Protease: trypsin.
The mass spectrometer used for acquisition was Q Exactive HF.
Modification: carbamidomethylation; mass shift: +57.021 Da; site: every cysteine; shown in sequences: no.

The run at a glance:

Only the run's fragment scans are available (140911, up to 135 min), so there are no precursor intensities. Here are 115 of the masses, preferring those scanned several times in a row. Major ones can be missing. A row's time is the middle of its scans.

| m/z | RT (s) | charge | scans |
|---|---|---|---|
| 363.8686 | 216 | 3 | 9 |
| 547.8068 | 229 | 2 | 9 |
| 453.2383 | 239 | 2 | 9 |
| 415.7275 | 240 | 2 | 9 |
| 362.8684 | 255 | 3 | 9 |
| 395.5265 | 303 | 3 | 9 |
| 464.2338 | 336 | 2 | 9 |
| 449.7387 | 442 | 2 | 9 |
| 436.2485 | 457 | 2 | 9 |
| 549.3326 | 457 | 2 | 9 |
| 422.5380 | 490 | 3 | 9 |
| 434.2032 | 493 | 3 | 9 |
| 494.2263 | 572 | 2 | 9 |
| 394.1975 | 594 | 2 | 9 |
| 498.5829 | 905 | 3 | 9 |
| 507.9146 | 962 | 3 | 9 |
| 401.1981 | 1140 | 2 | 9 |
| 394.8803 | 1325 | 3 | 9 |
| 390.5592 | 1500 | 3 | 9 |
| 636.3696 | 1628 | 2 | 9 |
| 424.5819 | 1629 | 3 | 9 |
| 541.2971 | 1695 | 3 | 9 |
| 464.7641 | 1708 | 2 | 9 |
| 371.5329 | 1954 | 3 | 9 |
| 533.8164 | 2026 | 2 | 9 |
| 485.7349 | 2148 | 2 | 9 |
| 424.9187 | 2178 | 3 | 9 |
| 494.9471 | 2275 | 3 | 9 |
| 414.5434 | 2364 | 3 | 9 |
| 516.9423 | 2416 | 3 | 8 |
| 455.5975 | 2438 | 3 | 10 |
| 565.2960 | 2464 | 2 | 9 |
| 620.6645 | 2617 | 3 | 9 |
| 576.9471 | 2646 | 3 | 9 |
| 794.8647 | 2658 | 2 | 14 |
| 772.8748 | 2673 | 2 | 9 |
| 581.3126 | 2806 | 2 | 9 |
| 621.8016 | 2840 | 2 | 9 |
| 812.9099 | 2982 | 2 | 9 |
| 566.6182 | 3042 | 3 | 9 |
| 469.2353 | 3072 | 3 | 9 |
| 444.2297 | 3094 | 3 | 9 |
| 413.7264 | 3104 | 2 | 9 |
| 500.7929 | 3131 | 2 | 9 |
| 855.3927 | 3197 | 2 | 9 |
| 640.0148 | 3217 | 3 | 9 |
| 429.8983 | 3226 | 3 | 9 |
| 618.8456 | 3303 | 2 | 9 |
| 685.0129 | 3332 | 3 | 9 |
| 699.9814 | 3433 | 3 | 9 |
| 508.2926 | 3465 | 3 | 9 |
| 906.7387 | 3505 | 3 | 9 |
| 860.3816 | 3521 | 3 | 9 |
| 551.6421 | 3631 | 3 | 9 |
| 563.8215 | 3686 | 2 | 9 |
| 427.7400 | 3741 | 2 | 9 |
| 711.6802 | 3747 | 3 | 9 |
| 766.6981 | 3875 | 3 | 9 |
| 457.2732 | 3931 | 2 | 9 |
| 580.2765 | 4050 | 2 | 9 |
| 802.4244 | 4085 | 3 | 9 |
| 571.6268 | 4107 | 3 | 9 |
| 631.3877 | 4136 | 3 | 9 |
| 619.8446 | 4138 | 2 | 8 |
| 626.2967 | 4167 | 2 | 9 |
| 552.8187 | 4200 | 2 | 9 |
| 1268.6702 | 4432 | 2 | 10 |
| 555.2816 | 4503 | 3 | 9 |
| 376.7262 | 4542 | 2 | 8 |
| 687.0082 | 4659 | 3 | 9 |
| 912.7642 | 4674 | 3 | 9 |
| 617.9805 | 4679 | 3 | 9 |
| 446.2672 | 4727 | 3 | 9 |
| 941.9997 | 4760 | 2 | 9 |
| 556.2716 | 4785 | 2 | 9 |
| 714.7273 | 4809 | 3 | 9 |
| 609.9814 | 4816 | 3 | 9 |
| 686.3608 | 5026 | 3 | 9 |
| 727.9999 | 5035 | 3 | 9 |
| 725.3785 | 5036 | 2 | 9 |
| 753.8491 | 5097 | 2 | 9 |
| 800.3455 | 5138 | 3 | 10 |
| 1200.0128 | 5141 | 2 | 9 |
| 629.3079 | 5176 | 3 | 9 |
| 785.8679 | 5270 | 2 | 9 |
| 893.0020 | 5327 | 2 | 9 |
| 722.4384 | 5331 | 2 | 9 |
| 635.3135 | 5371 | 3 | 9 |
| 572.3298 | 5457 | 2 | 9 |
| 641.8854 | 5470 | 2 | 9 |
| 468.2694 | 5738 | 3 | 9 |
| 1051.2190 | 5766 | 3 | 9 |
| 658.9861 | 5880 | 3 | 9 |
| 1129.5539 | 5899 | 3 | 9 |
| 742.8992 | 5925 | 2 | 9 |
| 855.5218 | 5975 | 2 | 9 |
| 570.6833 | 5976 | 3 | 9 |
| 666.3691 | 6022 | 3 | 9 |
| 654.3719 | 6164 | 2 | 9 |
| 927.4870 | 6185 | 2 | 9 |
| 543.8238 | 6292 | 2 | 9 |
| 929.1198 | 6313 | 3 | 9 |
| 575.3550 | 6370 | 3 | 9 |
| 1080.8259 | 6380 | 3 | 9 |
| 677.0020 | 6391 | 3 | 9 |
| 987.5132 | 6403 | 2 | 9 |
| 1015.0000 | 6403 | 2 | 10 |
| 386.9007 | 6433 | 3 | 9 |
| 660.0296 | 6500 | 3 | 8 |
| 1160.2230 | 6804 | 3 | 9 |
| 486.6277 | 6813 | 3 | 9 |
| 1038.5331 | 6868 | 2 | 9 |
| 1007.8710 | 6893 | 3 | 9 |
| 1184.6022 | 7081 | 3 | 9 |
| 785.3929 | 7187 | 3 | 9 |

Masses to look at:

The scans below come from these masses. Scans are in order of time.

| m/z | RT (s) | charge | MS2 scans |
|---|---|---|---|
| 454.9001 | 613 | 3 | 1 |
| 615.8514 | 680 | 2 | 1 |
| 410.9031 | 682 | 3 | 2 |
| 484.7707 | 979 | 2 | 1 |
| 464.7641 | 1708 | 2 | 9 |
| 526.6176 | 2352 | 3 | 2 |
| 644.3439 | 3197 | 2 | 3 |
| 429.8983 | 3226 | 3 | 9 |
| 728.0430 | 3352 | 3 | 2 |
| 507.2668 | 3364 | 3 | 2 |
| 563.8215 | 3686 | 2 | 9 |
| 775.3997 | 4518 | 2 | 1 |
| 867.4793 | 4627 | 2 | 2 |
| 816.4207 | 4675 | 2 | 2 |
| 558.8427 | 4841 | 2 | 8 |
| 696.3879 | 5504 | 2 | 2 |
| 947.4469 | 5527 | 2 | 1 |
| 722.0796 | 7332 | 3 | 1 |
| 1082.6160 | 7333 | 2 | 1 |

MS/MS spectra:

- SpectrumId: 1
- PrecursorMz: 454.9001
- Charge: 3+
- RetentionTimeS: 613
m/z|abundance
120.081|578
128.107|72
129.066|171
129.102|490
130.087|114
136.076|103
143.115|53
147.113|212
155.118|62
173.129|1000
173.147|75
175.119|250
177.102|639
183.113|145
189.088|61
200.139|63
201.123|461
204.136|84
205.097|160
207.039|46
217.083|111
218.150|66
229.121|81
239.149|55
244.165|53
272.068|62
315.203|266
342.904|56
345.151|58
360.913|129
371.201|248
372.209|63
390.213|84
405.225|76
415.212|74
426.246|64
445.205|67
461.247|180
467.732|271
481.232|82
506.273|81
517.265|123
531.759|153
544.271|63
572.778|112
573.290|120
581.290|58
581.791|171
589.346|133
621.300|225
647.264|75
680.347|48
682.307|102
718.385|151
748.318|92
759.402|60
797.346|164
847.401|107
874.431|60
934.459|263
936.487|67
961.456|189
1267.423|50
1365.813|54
Possible identities:
1. SLEVSEEKASQR | firm, 99%
Peak labels: 173.129 a2, 175.119 y1, 183.113 b2-H2O, 201.123 b2, 390.213 y3, 415.212 y7-H2O²⁺, 461.247 y4, 467.732 y8²⁺, 517.265 y9²⁺, 572.778 y10-H2O²⁺, 581.791 y10²⁺, 589.346 y5, 718.385 y6, 934.459 y8
Apparently also in the isolation window: GFVTSDSKNDPAK (3+, m/z 455.89): 147.113 y1, 205.097 b2, 218.150 y2, 315.203 y3, 544.271 y5, 759.402 y7, 874.431 y8, 961.456 y9

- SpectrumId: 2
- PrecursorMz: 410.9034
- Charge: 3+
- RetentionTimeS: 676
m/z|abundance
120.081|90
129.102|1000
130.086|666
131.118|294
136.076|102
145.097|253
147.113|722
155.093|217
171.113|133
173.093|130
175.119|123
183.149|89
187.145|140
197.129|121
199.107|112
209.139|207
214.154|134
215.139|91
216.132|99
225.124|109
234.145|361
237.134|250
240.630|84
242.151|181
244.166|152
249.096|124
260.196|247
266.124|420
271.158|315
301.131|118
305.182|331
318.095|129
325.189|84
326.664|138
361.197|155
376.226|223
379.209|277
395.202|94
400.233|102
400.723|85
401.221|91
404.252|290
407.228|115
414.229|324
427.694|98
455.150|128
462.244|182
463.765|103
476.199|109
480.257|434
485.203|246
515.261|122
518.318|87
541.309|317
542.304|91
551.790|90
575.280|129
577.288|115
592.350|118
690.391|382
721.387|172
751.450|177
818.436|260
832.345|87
Possible identities:
1. HQITPLHVASK | firm, 99%
Peak labels: 129.102 y1-H2O, 130.086 y1-NH3, 147.113 y1, 171.113 int VA, 187.145 int IT-CO, 197.129 int IT-H2O, 199.107 int TP, 209.139 int HV-CO, 214.154 int QI-CO, 215.139 int IT, 216.132 y2-H2O, 234.145 y2, 237.134 int HV, 240.630 b4²⁺, 242.151 int QI, 249.096 b2-NH3, 266.124 b2, 271.158 y5²⁺, 305.182 y3, 361.197 b3-H2O, 376.226 y7²⁺, 379.209 b3, 395.202 int HVAS, 404.252 y4, 414.229 b7²⁺, 462.244 b4-H2O, 463.765 b8²⁺, 480.257 b4, 541.309 y5, 690.391 b6, 751.450 y7

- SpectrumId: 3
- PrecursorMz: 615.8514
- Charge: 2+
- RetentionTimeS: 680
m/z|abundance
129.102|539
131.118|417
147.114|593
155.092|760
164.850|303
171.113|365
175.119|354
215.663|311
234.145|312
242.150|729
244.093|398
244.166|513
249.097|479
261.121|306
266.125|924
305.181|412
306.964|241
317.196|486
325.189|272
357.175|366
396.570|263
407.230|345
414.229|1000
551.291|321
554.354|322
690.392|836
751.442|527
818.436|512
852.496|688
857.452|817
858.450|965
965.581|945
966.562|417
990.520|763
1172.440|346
The same neutral mass as scan 2, in a different charge state and at about the same time. Shared peaks include that scan's b2, b6, b7²⁺, y1, y2, y3 and y7.
Possible identities:
1. HQITPLHVASK | firm, 99%
Peak labels: 129.102 y1-H2O, 147.114 y1, 234.145 y2, 249.097 b2-NH3, 266.125 b2, 305.181 y3, 414.229 b7²⁺, 690.392 b6, 751.442 y7, 852.496 y8, 965.581 y9

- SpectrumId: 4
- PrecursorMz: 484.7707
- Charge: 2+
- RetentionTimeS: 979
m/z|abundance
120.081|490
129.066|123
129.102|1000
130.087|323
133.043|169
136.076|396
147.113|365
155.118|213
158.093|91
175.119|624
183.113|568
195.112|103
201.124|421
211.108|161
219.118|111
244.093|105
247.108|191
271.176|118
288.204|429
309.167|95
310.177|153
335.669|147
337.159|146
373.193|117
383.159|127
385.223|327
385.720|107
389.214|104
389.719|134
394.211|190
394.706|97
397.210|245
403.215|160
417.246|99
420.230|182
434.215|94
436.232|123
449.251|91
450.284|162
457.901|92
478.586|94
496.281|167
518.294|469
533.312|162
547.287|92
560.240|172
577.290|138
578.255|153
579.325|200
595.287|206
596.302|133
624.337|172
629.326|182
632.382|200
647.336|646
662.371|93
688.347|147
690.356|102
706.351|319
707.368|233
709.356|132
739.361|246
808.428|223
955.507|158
Possible identities:
1. AGAHVLCIK | firm, 99%
Peak labels: 129.066 b2, 129.102 y1-H2O, 130.087 y1-NH3, 133.043 immonium C(cam), 147.113 y1, 309.167 a4, 337.159 b4, 385.223 y6²⁺, 420.230 y3, 436.232 b5, 449.251 y8²⁺, 533.312 y4, 632.382 y5, 709.356 b7

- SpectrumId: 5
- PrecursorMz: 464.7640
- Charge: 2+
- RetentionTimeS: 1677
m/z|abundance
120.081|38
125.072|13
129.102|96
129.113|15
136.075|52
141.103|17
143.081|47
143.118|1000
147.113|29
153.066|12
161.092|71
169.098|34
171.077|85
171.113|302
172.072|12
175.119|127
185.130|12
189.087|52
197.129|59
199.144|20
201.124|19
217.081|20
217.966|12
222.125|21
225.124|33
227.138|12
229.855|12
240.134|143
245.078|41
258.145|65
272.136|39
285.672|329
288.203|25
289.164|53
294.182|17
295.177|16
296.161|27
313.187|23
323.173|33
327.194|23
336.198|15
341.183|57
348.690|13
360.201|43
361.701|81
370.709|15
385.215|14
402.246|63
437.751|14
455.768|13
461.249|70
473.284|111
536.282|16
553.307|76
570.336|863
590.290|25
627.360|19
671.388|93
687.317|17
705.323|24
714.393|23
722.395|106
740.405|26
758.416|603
Possible identities:
1. GISTPALNR | firm, 98%
Peak labels: 129.113 immonium R, 141.103 int PA-CO, 143.118 a2, 161.092 int ST-CO, 169.098 int PA, 171.077 int ST-H2O, 171.113 b2, 175.119 y1, 185.130 int AL, 189.087 int ST, 201.124 int IS, 240.134 b3-H2O, 258.145 b3, 272.136 y2-NH3, 285.672 y5²⁺, 289.164 y2, 336.198 y6²⁺, 341.183 b4-H2O, 370.709 y7-H2O²⁺, 385.215 y3-NH3, 402.246 y3, 473.284 y4, 553.307 y5-NH3, 570.336 y5, 671.388 y6, 740.405 y7-H2O, 758.416 y7

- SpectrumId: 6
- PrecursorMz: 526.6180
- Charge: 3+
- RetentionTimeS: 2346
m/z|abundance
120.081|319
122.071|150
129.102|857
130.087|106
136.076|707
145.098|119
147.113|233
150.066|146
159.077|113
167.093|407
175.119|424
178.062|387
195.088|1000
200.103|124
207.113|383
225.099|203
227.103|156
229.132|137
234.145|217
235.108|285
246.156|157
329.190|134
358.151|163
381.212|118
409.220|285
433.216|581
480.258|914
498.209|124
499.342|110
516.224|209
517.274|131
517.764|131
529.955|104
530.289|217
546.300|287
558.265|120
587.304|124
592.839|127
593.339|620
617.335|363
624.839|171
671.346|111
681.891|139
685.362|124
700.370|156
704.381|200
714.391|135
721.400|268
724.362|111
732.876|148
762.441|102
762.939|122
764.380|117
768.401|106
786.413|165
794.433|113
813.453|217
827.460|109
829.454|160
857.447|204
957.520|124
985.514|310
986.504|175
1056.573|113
Possible identities:
1. ISNRDVTAQIAYAR | firm, 99%
Peak labels: 136.076 immonium Y, 175.119 y1, 229.132 y2-NH3, 246.156 y2, 409.220 y3, 480.258 y4, 593.339 y5, 685.362 b6, 704.381 y6-NH3, 721.400 y6, 724.362 y13-NH3²⁺, 732.876 y13²⁺, 768.401 b7-H2O, 786.413 b7, 829.454 a8, 857.447 b8, 985.514 b9

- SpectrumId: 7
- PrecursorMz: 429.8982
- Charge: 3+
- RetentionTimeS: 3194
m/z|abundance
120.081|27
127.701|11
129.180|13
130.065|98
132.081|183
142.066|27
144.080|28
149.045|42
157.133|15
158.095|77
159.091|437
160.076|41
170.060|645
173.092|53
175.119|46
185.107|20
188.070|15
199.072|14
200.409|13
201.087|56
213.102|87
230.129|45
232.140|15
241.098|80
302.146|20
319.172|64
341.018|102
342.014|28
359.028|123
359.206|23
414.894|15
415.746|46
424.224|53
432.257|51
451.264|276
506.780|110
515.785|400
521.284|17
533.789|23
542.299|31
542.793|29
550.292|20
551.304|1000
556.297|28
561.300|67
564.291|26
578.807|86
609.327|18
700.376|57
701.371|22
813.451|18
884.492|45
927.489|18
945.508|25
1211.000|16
Possible identities:
1. WAEALREISGR | firm, 99%
Peak labels: 158.095 y1-NH3, 159.091 immonium W, 173.092 int AE-CO, 175.119 y1, 201.087 int AE, 230.129 a2, 232.140 y2, 302.146 y3-NH3, 319.172 y3, 359.206 y6²⁺, 415.746 y7²⁺, 424.224 precursor-NH3³⁺, 432.257 y4, 451.264 y8²⁺, 506.780 y9-H2O²⁺, 515.785 y9²⁺, 542.299 y10-H2O²⁺, 542.793 y10-NH3²⁺, 551.304 y10²⁺, 561.300 y5, 700.376 y6-NH3, 813.451 y7-NH3, 884.492 y8-NH3

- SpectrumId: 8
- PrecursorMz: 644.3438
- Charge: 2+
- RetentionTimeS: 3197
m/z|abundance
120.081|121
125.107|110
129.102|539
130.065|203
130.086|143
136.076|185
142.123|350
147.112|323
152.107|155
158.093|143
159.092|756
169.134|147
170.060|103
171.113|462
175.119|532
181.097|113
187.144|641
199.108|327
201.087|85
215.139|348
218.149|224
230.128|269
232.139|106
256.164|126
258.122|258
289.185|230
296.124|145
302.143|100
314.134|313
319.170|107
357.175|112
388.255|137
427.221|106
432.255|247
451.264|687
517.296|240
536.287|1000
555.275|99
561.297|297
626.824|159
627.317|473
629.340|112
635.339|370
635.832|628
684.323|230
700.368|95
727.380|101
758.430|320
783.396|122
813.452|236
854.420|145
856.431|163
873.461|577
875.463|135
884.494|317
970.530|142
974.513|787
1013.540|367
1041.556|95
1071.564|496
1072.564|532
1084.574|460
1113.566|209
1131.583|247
The same neutral mass as scan 7, at another charge and at about the same time. The peaks in common include scan 7's y1, y2, y3, y4, y5 and y8²⁺.
Possible identities:
1. WAEALREISGR | firm, 99%
Peak labels: 158.093 y1-NH3, 159.092 immonium W, 175.119 y1, 230.128 a2, 232.139 y2, 258.122 b2, 302.143 y3-NH3, 319.170 y3, 432.255 y4, 451.264 y8²⁺, 561.297 y5, 635.339 precursor-H2O²⁺, 635.832 precursor-NH3²⁺, 700.368 y6-NH3, 727.380 b6, 813.452 y7-NH3, 856.431 b7, 884.494 y8-NH3, 1013.540 y9-NH3, 1084.574 y10-NH3, 1113.566 b10

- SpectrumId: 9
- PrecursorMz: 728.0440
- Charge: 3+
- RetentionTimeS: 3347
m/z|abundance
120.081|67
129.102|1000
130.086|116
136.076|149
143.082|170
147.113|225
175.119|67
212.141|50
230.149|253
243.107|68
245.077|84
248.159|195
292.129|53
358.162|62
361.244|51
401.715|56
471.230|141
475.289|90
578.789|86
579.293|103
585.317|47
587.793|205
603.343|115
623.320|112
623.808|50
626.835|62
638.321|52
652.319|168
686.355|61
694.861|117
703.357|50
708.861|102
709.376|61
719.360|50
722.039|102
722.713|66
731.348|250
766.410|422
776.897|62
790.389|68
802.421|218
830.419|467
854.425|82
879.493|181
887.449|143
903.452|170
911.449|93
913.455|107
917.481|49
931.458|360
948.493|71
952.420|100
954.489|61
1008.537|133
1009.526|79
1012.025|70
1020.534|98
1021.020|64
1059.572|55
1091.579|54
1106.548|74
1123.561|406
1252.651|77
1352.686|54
Possible identities:
1. AAGDRPYVTKDELYQNLTK | firm, 99%
Peak labels: 129.102 y1-H2O, 130.086 y1-NH3, 136.076 immonium Y, 143.082 b2, 147.113 y1, 230.149 y2-H2O, 243.107 int QN, 245.077 int DE, 248.159 y2, 292.129 int YQ, 358.162 int DEL, 361.244 y3, 471.230 b5, 475.289 y4, 578.789 b11-H2O²⁺, 579.293 b11-NH3²⁺, 587.793 b11²⁺, 603.343 y5, 652.319 b12²⁺, 703.357 a7, 708.861 b13²⁺, 722.039 precursor-H2O³⁺, 731.348 b7, 766.410 y6, 790.389 b14²⁺, 802.421 a8, 830.419 b8, 854.425 b15²⁺, 879.493 y7, 911.449 b16²⁺, 913.455 b9-H2O, 931.458 b9, 1008.537 y8, 1012.025 y17-NH3²⁺, 1020.534 y17²⁺, 1059.572 b10, 1106.548 y9-NH3, 1123.561 y9, 1352.686 y11

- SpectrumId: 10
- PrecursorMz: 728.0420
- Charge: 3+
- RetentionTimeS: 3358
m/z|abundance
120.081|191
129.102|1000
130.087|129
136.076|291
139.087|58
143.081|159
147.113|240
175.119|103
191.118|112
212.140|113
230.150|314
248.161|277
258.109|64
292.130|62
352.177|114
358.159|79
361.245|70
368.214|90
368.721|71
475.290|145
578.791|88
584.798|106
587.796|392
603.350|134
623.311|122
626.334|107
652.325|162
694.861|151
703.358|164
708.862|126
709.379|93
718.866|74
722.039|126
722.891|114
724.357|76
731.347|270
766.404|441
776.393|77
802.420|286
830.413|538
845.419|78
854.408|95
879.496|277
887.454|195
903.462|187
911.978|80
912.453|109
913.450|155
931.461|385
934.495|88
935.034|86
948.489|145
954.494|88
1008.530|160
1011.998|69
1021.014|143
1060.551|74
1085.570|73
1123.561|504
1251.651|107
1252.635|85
The same precursor as scan 9 and at about the same time. Recurring here: that scan's y2, y3, y4, y5, y6, y7, y8 and y9.
Possible identities:
1. AAGDRPYVTKDELYQNLTK | firm, 99%
Peak labels: 129.102 y1-H2O, 130.087 y1-NH3, 136.076 immonium Y, 143.081 b2, 147.113 y1, 230.150 y2-H2O, 248.161 y2, 292.130 int YQ, 358.159 int DEL, 361.245 y3, 475.290 y4, 578.791 b11-H2O²⁺, 587.796 b11²⁺, 603.350 y5, 626.334 y10²⁺, 652.325 b12²⁺, 708.862 b13²⁺, 722.039 precursor-H2O³⁺, 731.347 b7, 766.404 y6, 802.420 a8, 830.413 b8, 845.419 b15-H2O²⁺, 854.408 b15²⁺, 879.496 y7, 913.450 b9-H2O, 931.461 b9, 934.495 y15²⁺, 1008.530 y8, 1011.998 y17-NH3²⁺, 1123.561 y9, 1251.651 y10

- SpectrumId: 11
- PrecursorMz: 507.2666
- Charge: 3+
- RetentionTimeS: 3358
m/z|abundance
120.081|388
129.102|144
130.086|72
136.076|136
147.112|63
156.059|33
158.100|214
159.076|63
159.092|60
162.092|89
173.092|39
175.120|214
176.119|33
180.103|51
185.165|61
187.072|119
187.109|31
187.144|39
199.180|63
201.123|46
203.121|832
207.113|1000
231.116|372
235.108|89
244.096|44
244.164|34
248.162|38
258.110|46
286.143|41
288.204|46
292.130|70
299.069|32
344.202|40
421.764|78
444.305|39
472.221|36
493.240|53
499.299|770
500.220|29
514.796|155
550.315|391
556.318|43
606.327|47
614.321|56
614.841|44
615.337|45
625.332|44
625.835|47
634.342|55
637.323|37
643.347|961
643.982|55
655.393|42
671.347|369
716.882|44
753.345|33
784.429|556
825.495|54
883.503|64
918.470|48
Possible identities:
1. SFGEAGEGLVELRR | firm, 99%
Peak labels: 120.081 immonium F, 159.076 int GE-CO, 175.120 y1, 187.072 int GE, 207.113 a2, 235.108 b2, 258.110 int GEA, 292.130 b3, 421.764 y7²⁺, 444.305 y3, 514.796 y9²⁺, 550.315 y10²⁺, 556.318 y4-NH3, 606.327 y11-NH3²⁺, 614.841 y11²⁺, 615.337 y11²⁺+i, 634.342 y12-H2O²⁺, 643.347 y12²⁺, 655.393 y5-NH3, 716.882 y13²⁺, 825.495 y7-NH3

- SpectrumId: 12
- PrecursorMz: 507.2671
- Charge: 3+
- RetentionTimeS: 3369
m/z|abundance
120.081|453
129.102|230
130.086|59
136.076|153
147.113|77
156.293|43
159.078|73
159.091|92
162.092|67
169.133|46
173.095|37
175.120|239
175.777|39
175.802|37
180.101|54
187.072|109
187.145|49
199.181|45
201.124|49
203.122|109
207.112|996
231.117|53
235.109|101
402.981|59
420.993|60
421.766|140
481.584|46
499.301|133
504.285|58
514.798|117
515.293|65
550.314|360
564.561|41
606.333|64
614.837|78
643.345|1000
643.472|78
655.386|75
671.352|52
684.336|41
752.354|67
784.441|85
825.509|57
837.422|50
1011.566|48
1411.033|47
The same precursor as scan 11 and at about the same time. The peaks in common include scan 11's b2, y1, y7²⁺, y9²⁺, y10²⁺, y11²⁺ and y12²⁺.
Possible identities:
1. SFGEAGEGLVELRR | good, 90%
Peak labels: 120.081 immonium F, 159.078 int GE-CO, 175.120 y1, 187.072 int GE, 207.112 a2, 235.109 b2, 421.766 y7²⁺, 514.798 y9²⁺, 550.314 y10²⁺, 614.837 y11²⁺, 643.345 y12²⁺, 655.386 y5-NH3, 1011.566 y9-NH3

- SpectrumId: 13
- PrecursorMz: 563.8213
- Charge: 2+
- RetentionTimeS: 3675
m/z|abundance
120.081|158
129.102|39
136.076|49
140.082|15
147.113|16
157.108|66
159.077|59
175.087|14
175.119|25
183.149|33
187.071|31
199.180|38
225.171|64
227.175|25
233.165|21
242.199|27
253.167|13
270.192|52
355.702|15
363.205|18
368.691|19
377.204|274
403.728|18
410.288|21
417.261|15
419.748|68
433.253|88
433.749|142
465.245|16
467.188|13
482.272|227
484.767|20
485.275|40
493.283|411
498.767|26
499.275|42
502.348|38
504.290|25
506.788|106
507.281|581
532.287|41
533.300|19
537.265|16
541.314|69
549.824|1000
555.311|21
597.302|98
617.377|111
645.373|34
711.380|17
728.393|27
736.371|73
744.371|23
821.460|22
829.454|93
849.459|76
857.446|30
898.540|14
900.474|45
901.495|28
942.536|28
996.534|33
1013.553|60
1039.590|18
Possible identities:
1. RIDPDLKNR | tentative, 40%
2. RIPDDLKNR | speculative, 5%
3. anything else | tentative, 55%
The peaks leave doubt about the order of one residue pair.
Peak labels (best match): 157.108 y1-H2O, 175.119 y1, 242.199 a2, 253.167 b2-NH3, 270.192 b2, 355.702 b6²⁺, 363.205 y6-NH3²⁺, 417.261 y3, 419.748 b7²⁺, 465.245 b4-NH3, 482.272 b4, 555.311 precursor-NH3²⁺, 597.302 b5, 645.373 y5, 821.460 b7-NH3, 857.446 y7

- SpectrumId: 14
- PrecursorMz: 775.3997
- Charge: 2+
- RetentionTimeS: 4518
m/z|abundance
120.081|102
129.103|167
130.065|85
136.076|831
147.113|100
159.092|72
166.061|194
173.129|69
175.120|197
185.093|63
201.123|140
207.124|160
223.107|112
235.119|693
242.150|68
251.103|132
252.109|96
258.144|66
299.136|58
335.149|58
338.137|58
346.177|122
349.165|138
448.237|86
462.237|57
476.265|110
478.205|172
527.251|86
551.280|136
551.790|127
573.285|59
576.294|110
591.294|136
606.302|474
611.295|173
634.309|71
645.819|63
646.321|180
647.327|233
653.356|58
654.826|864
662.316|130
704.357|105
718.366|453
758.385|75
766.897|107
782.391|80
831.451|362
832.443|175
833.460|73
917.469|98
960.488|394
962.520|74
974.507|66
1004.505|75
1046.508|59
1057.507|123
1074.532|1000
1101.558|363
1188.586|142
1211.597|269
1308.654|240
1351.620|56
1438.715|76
Possible identities:
1. AGLPHNEIAAQICR | firm, 99%
Peak labels: 175.120 y1, 207.124 int PH-CO, 235.119 int PH, 242.150 b3, 252.109 int HN, 335.149 y2, 349.165 int PHN, 448.237 y3, 476.265 b5, 478.205 int PHNE, 551.790 b11²⁺, 573.285 b6-NH3, 576.294 y4, 606.302 y10²⁺, 645.819 y11-H2O²⁺, 646.321 y11-NH3²⁺, 647.327 y5, 654.826 y11²⁺, 718.366 y6, 766.897 precursor-NH3²⁺, 831.451 y7, 832.443 b8, 960.488 y8, 974.507 b10, 1057.507 y9-NH3, 1074.532 y9, 1211.597 y10, 1308.654 y11

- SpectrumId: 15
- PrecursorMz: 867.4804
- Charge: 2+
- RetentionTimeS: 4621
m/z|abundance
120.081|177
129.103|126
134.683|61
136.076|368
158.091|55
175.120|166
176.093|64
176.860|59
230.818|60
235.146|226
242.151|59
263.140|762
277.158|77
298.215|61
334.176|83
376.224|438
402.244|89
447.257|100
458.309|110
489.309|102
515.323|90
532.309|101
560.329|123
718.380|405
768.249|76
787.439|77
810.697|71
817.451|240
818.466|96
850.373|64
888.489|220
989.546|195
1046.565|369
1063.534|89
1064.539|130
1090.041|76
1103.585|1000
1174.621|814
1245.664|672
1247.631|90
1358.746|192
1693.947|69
Possible identities:
1. VYLLAAGGTAVGTGLNTR | firm, 99%
Peak labels: 136.076 immonium Y, 158.091 y1-NH3, 175.120 y1, 235.146 a2, 263.140 b2, 298.215 int LLA, 376.224 b3, 489.309 b4, 718.380 y7, 817.451 y8, 888.489 y9, 989.546 y10, 1046.565 y11, 1103.585 y12, 1174.621 y13, 1245.664 y14, 1358.746 y15

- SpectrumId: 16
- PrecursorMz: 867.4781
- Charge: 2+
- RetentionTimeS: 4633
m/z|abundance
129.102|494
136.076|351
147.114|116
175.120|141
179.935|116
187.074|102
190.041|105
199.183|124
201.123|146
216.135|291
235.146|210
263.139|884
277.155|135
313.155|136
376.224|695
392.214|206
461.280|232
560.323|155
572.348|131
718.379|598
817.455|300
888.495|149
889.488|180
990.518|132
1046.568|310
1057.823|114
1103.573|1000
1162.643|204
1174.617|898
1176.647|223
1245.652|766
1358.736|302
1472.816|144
The same precursor as scan 15 and at about the same time. Shared peaks include that scan's y7, y8, y9, y11, y12, y13, y14 and y15.
Possible identities:
1. VYLLAAGGTAVGTGLNTR | firm, 99%
Peak labels: 136.076 immonium Y, 175.120 y1, 235.146 a2, 263.139 b2, 277.155 int YL, 376.224 b3, 560.323 y5, 718.379 y7, 817.455 y8, 888.495 y9, 1046.568 y11, 1103.573 y12, 1174.617 y13, 1245.652 y14, 1358.736 y15

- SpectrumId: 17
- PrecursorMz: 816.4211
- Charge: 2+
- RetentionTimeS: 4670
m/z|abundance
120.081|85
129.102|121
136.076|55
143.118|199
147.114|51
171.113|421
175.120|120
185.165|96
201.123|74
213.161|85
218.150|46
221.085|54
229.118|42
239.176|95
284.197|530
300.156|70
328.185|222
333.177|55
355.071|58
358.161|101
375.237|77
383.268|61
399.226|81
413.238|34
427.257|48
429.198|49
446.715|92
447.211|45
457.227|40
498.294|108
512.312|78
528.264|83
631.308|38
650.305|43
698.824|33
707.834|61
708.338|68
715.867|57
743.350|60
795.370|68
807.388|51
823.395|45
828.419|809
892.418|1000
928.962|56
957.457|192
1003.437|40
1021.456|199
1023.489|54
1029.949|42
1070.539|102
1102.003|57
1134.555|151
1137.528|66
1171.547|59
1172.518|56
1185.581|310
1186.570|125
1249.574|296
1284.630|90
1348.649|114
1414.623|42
Possible identities:
1. AVLVDLEPSTMDSVR | fair, 75%
2. anything else | speculative, 25%
Peak labels: 143.118 a2, 171.113 b2, 175.120 y1, 185.165 int VL-CO, 201.123 int DL-CO, 213.161 int VL, 229.118 int DL, 284.197 b3, 328.185 int LVD, 358.161 int DLE, 383.268 b4, 427.257 int VLVD, 446.715 y8²⁺, 457.227 int VDLE, 498.294 b5, 708.338 y6, 795.370 y7, 892.418 y8, 1021.456 y9, 1134.555 y10, 1249.574 y11, 1348.649 y12

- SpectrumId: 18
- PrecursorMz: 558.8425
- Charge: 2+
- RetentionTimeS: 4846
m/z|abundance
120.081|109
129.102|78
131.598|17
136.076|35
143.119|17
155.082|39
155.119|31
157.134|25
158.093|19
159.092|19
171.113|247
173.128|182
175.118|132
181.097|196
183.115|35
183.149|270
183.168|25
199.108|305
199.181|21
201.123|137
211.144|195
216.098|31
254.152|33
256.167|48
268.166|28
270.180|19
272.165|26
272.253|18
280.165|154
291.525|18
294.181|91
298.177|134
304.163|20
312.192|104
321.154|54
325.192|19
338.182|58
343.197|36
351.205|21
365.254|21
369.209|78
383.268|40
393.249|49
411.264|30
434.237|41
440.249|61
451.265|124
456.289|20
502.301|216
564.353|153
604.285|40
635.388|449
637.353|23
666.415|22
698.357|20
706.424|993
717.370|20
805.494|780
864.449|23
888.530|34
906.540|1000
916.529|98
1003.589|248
Possible identities: no reliable match

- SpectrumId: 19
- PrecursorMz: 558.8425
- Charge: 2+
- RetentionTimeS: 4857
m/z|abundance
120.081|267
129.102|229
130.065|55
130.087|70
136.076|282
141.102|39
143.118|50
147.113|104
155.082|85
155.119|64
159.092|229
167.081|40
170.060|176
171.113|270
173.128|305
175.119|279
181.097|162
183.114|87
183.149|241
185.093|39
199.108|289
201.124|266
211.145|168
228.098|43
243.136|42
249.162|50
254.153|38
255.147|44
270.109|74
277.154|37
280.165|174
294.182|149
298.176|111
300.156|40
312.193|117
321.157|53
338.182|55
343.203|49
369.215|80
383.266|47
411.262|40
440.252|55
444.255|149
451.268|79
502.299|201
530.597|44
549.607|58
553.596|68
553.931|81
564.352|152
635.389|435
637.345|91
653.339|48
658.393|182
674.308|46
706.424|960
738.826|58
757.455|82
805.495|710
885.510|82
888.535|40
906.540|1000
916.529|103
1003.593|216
Possible identities: none found

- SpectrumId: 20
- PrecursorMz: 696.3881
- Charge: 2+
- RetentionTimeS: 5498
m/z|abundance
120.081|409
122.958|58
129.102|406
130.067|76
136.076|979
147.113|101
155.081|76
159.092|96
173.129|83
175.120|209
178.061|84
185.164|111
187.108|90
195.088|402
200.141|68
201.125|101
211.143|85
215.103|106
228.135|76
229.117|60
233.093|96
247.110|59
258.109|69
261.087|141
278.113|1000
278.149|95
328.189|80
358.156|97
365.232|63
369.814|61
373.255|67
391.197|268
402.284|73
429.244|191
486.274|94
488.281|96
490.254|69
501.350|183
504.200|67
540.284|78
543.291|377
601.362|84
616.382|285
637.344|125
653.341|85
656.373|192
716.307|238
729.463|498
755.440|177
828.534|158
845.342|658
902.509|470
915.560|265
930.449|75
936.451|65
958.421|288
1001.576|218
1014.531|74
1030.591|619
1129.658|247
Possible identities: no confident match
Some peaks fit a peptide that may have been co-isolated: GHYTEGAELVDSVLDVVRK (3+, m/z 696.36): 147.113 y1, 195.088 b2, 402.284 y3, 501.350 y4, 616.382 y5, 729.463 y6, 828.534 y7, 845.342 b8, 915.560 y8, 958.421 b9, 1030.591 y9, 1129.658 y10

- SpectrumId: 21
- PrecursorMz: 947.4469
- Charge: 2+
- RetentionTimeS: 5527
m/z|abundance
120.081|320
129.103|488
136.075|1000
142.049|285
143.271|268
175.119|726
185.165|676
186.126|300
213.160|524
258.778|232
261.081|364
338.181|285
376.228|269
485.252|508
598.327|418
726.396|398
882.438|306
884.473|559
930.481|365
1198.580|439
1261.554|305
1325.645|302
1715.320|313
Possible identities:
1. VLYEQCM[Oxidation]DLQLFYR | firm, 99%
Peak labels: 120.081 immonium F, 136.075 immonium Y, 175.119 y1, 185.165 a2, 213.160 b2, 338.181 y2, 376.228 b3, 485.252 y3, 598.327 y4, 726.396 y5, 1261.554 y9

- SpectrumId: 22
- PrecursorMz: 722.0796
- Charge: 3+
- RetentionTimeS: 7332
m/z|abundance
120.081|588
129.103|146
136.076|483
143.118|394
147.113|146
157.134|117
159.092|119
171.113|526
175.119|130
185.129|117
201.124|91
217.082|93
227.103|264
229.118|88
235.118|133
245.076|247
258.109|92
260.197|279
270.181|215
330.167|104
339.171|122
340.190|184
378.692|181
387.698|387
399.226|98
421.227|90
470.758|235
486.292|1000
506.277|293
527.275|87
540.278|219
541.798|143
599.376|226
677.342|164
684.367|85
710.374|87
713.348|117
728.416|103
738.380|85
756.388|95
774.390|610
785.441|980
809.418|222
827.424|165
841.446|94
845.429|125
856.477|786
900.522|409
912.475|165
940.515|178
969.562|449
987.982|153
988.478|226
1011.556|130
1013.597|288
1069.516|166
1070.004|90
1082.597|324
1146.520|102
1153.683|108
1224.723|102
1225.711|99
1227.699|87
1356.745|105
Possible identities:
1. AVVEGAGATALAAILAGELPELK | firm, 99%
Peak labels: 129.103 y1-H2O, 143.118 a2, 147.113 y1, 157.134 int AL-CO, 171.113 b2, 185.129 int AL, 201.124 int VE-CO, 227.103 int PE, 229.118 int VE, 258.109 int EGA, 260.197 y2, 270.181 b3, 340.190 int ELP, 399.226 b4, 486.292 y4, 599.376 y5, 728.416 y6, 738.380 b9-H2O, 756.388 b9, 785.441 y7, 809.418 b10-H2O, 827.424 b10, 856.477 y8, 940.515 b11, 969.562 y9, 1011.556 b12, 1153.683 y11, 1224.723 y12

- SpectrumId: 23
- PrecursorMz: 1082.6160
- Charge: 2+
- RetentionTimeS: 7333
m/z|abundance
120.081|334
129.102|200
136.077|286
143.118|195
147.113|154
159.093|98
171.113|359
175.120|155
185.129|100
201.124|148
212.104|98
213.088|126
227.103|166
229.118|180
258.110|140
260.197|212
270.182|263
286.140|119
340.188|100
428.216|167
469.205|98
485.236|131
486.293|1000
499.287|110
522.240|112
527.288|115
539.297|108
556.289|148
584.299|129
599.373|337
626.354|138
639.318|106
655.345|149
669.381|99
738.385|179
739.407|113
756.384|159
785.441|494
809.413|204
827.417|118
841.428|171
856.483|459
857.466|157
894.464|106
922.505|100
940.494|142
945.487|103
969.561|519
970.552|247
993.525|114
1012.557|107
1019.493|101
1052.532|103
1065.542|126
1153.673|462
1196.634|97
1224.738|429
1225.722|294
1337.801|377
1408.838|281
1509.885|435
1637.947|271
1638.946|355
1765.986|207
Same neutral mass as scan 22, at another charge and at about the same time. Shared peaks include that scan's y2, y4, y5, y7, y8, y9, y11 and y12.
Possible identities:
1. AVVEGAGATALAAILAGELPELK | firm, 99%
Peak labels: 129.102 y1-H2O, 143.118 a2, 147.113 y1, 171.113 b2, 185.129 int AL, 201.124 int VE-CO, 227.103 int PE, 229.118 int VE, 258.110 int EGA, 260.197 y2, 270.182 b3, 286.140 int VEG, 340.188 int ELP, 486.293 y4, 499.287 a6, 527.288 b6, 584.299 b7, 599.373 y5, 655.345 b8, 738.385 b9-H2O, 756.384 b9, 785.441 y7, 809.413 b10-H2O, 827.417 b10, 856.483 y8, 922.505 b11-H2O, 940.494 b11, 969.561 y9, 993.525 b12-H2O, 1153.673 y11, 1224.738 y12, 1337.801 y13, 1408.838 y14, 1509.885 y15, 1637.947 y17, 1638.946 y17+i, 1765.986 y19

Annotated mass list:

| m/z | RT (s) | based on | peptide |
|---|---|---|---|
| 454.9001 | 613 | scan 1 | SLEVSEEKASQR |
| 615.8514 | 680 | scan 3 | HQITPLHVASK |
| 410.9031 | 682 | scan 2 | HQITPLHVASK |
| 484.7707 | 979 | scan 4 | AGAHVLCIK |
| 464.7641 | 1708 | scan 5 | GISTPALNR |
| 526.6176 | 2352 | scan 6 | ISNRDVTAQIAYAR |
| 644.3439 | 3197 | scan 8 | WAEALREISGR |
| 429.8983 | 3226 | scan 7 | WAEALREISGR |
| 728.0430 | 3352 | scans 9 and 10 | AAGDRPYVTKDELYQNLTK |
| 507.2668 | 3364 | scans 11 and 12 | SFGEAGEGLVELRR |
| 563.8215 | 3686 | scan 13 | RIDPDLKNR (only a guess) |
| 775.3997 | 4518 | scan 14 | AGLPHNEIAAQICR |
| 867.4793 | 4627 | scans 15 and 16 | VYLLAAGGTAVGTGLNTR |
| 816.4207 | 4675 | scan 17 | AVLVDLEPSTMDSVR (uncertain) |
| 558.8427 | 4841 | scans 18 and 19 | no label |
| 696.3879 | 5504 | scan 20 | no label |
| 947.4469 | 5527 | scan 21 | VLYEQCM[Oxidation]DLQLFYR |
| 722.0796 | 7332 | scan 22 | AVVEGAGATALAAILAGELPELK |
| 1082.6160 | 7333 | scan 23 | AVVEGAGATALAAILAGELPELK |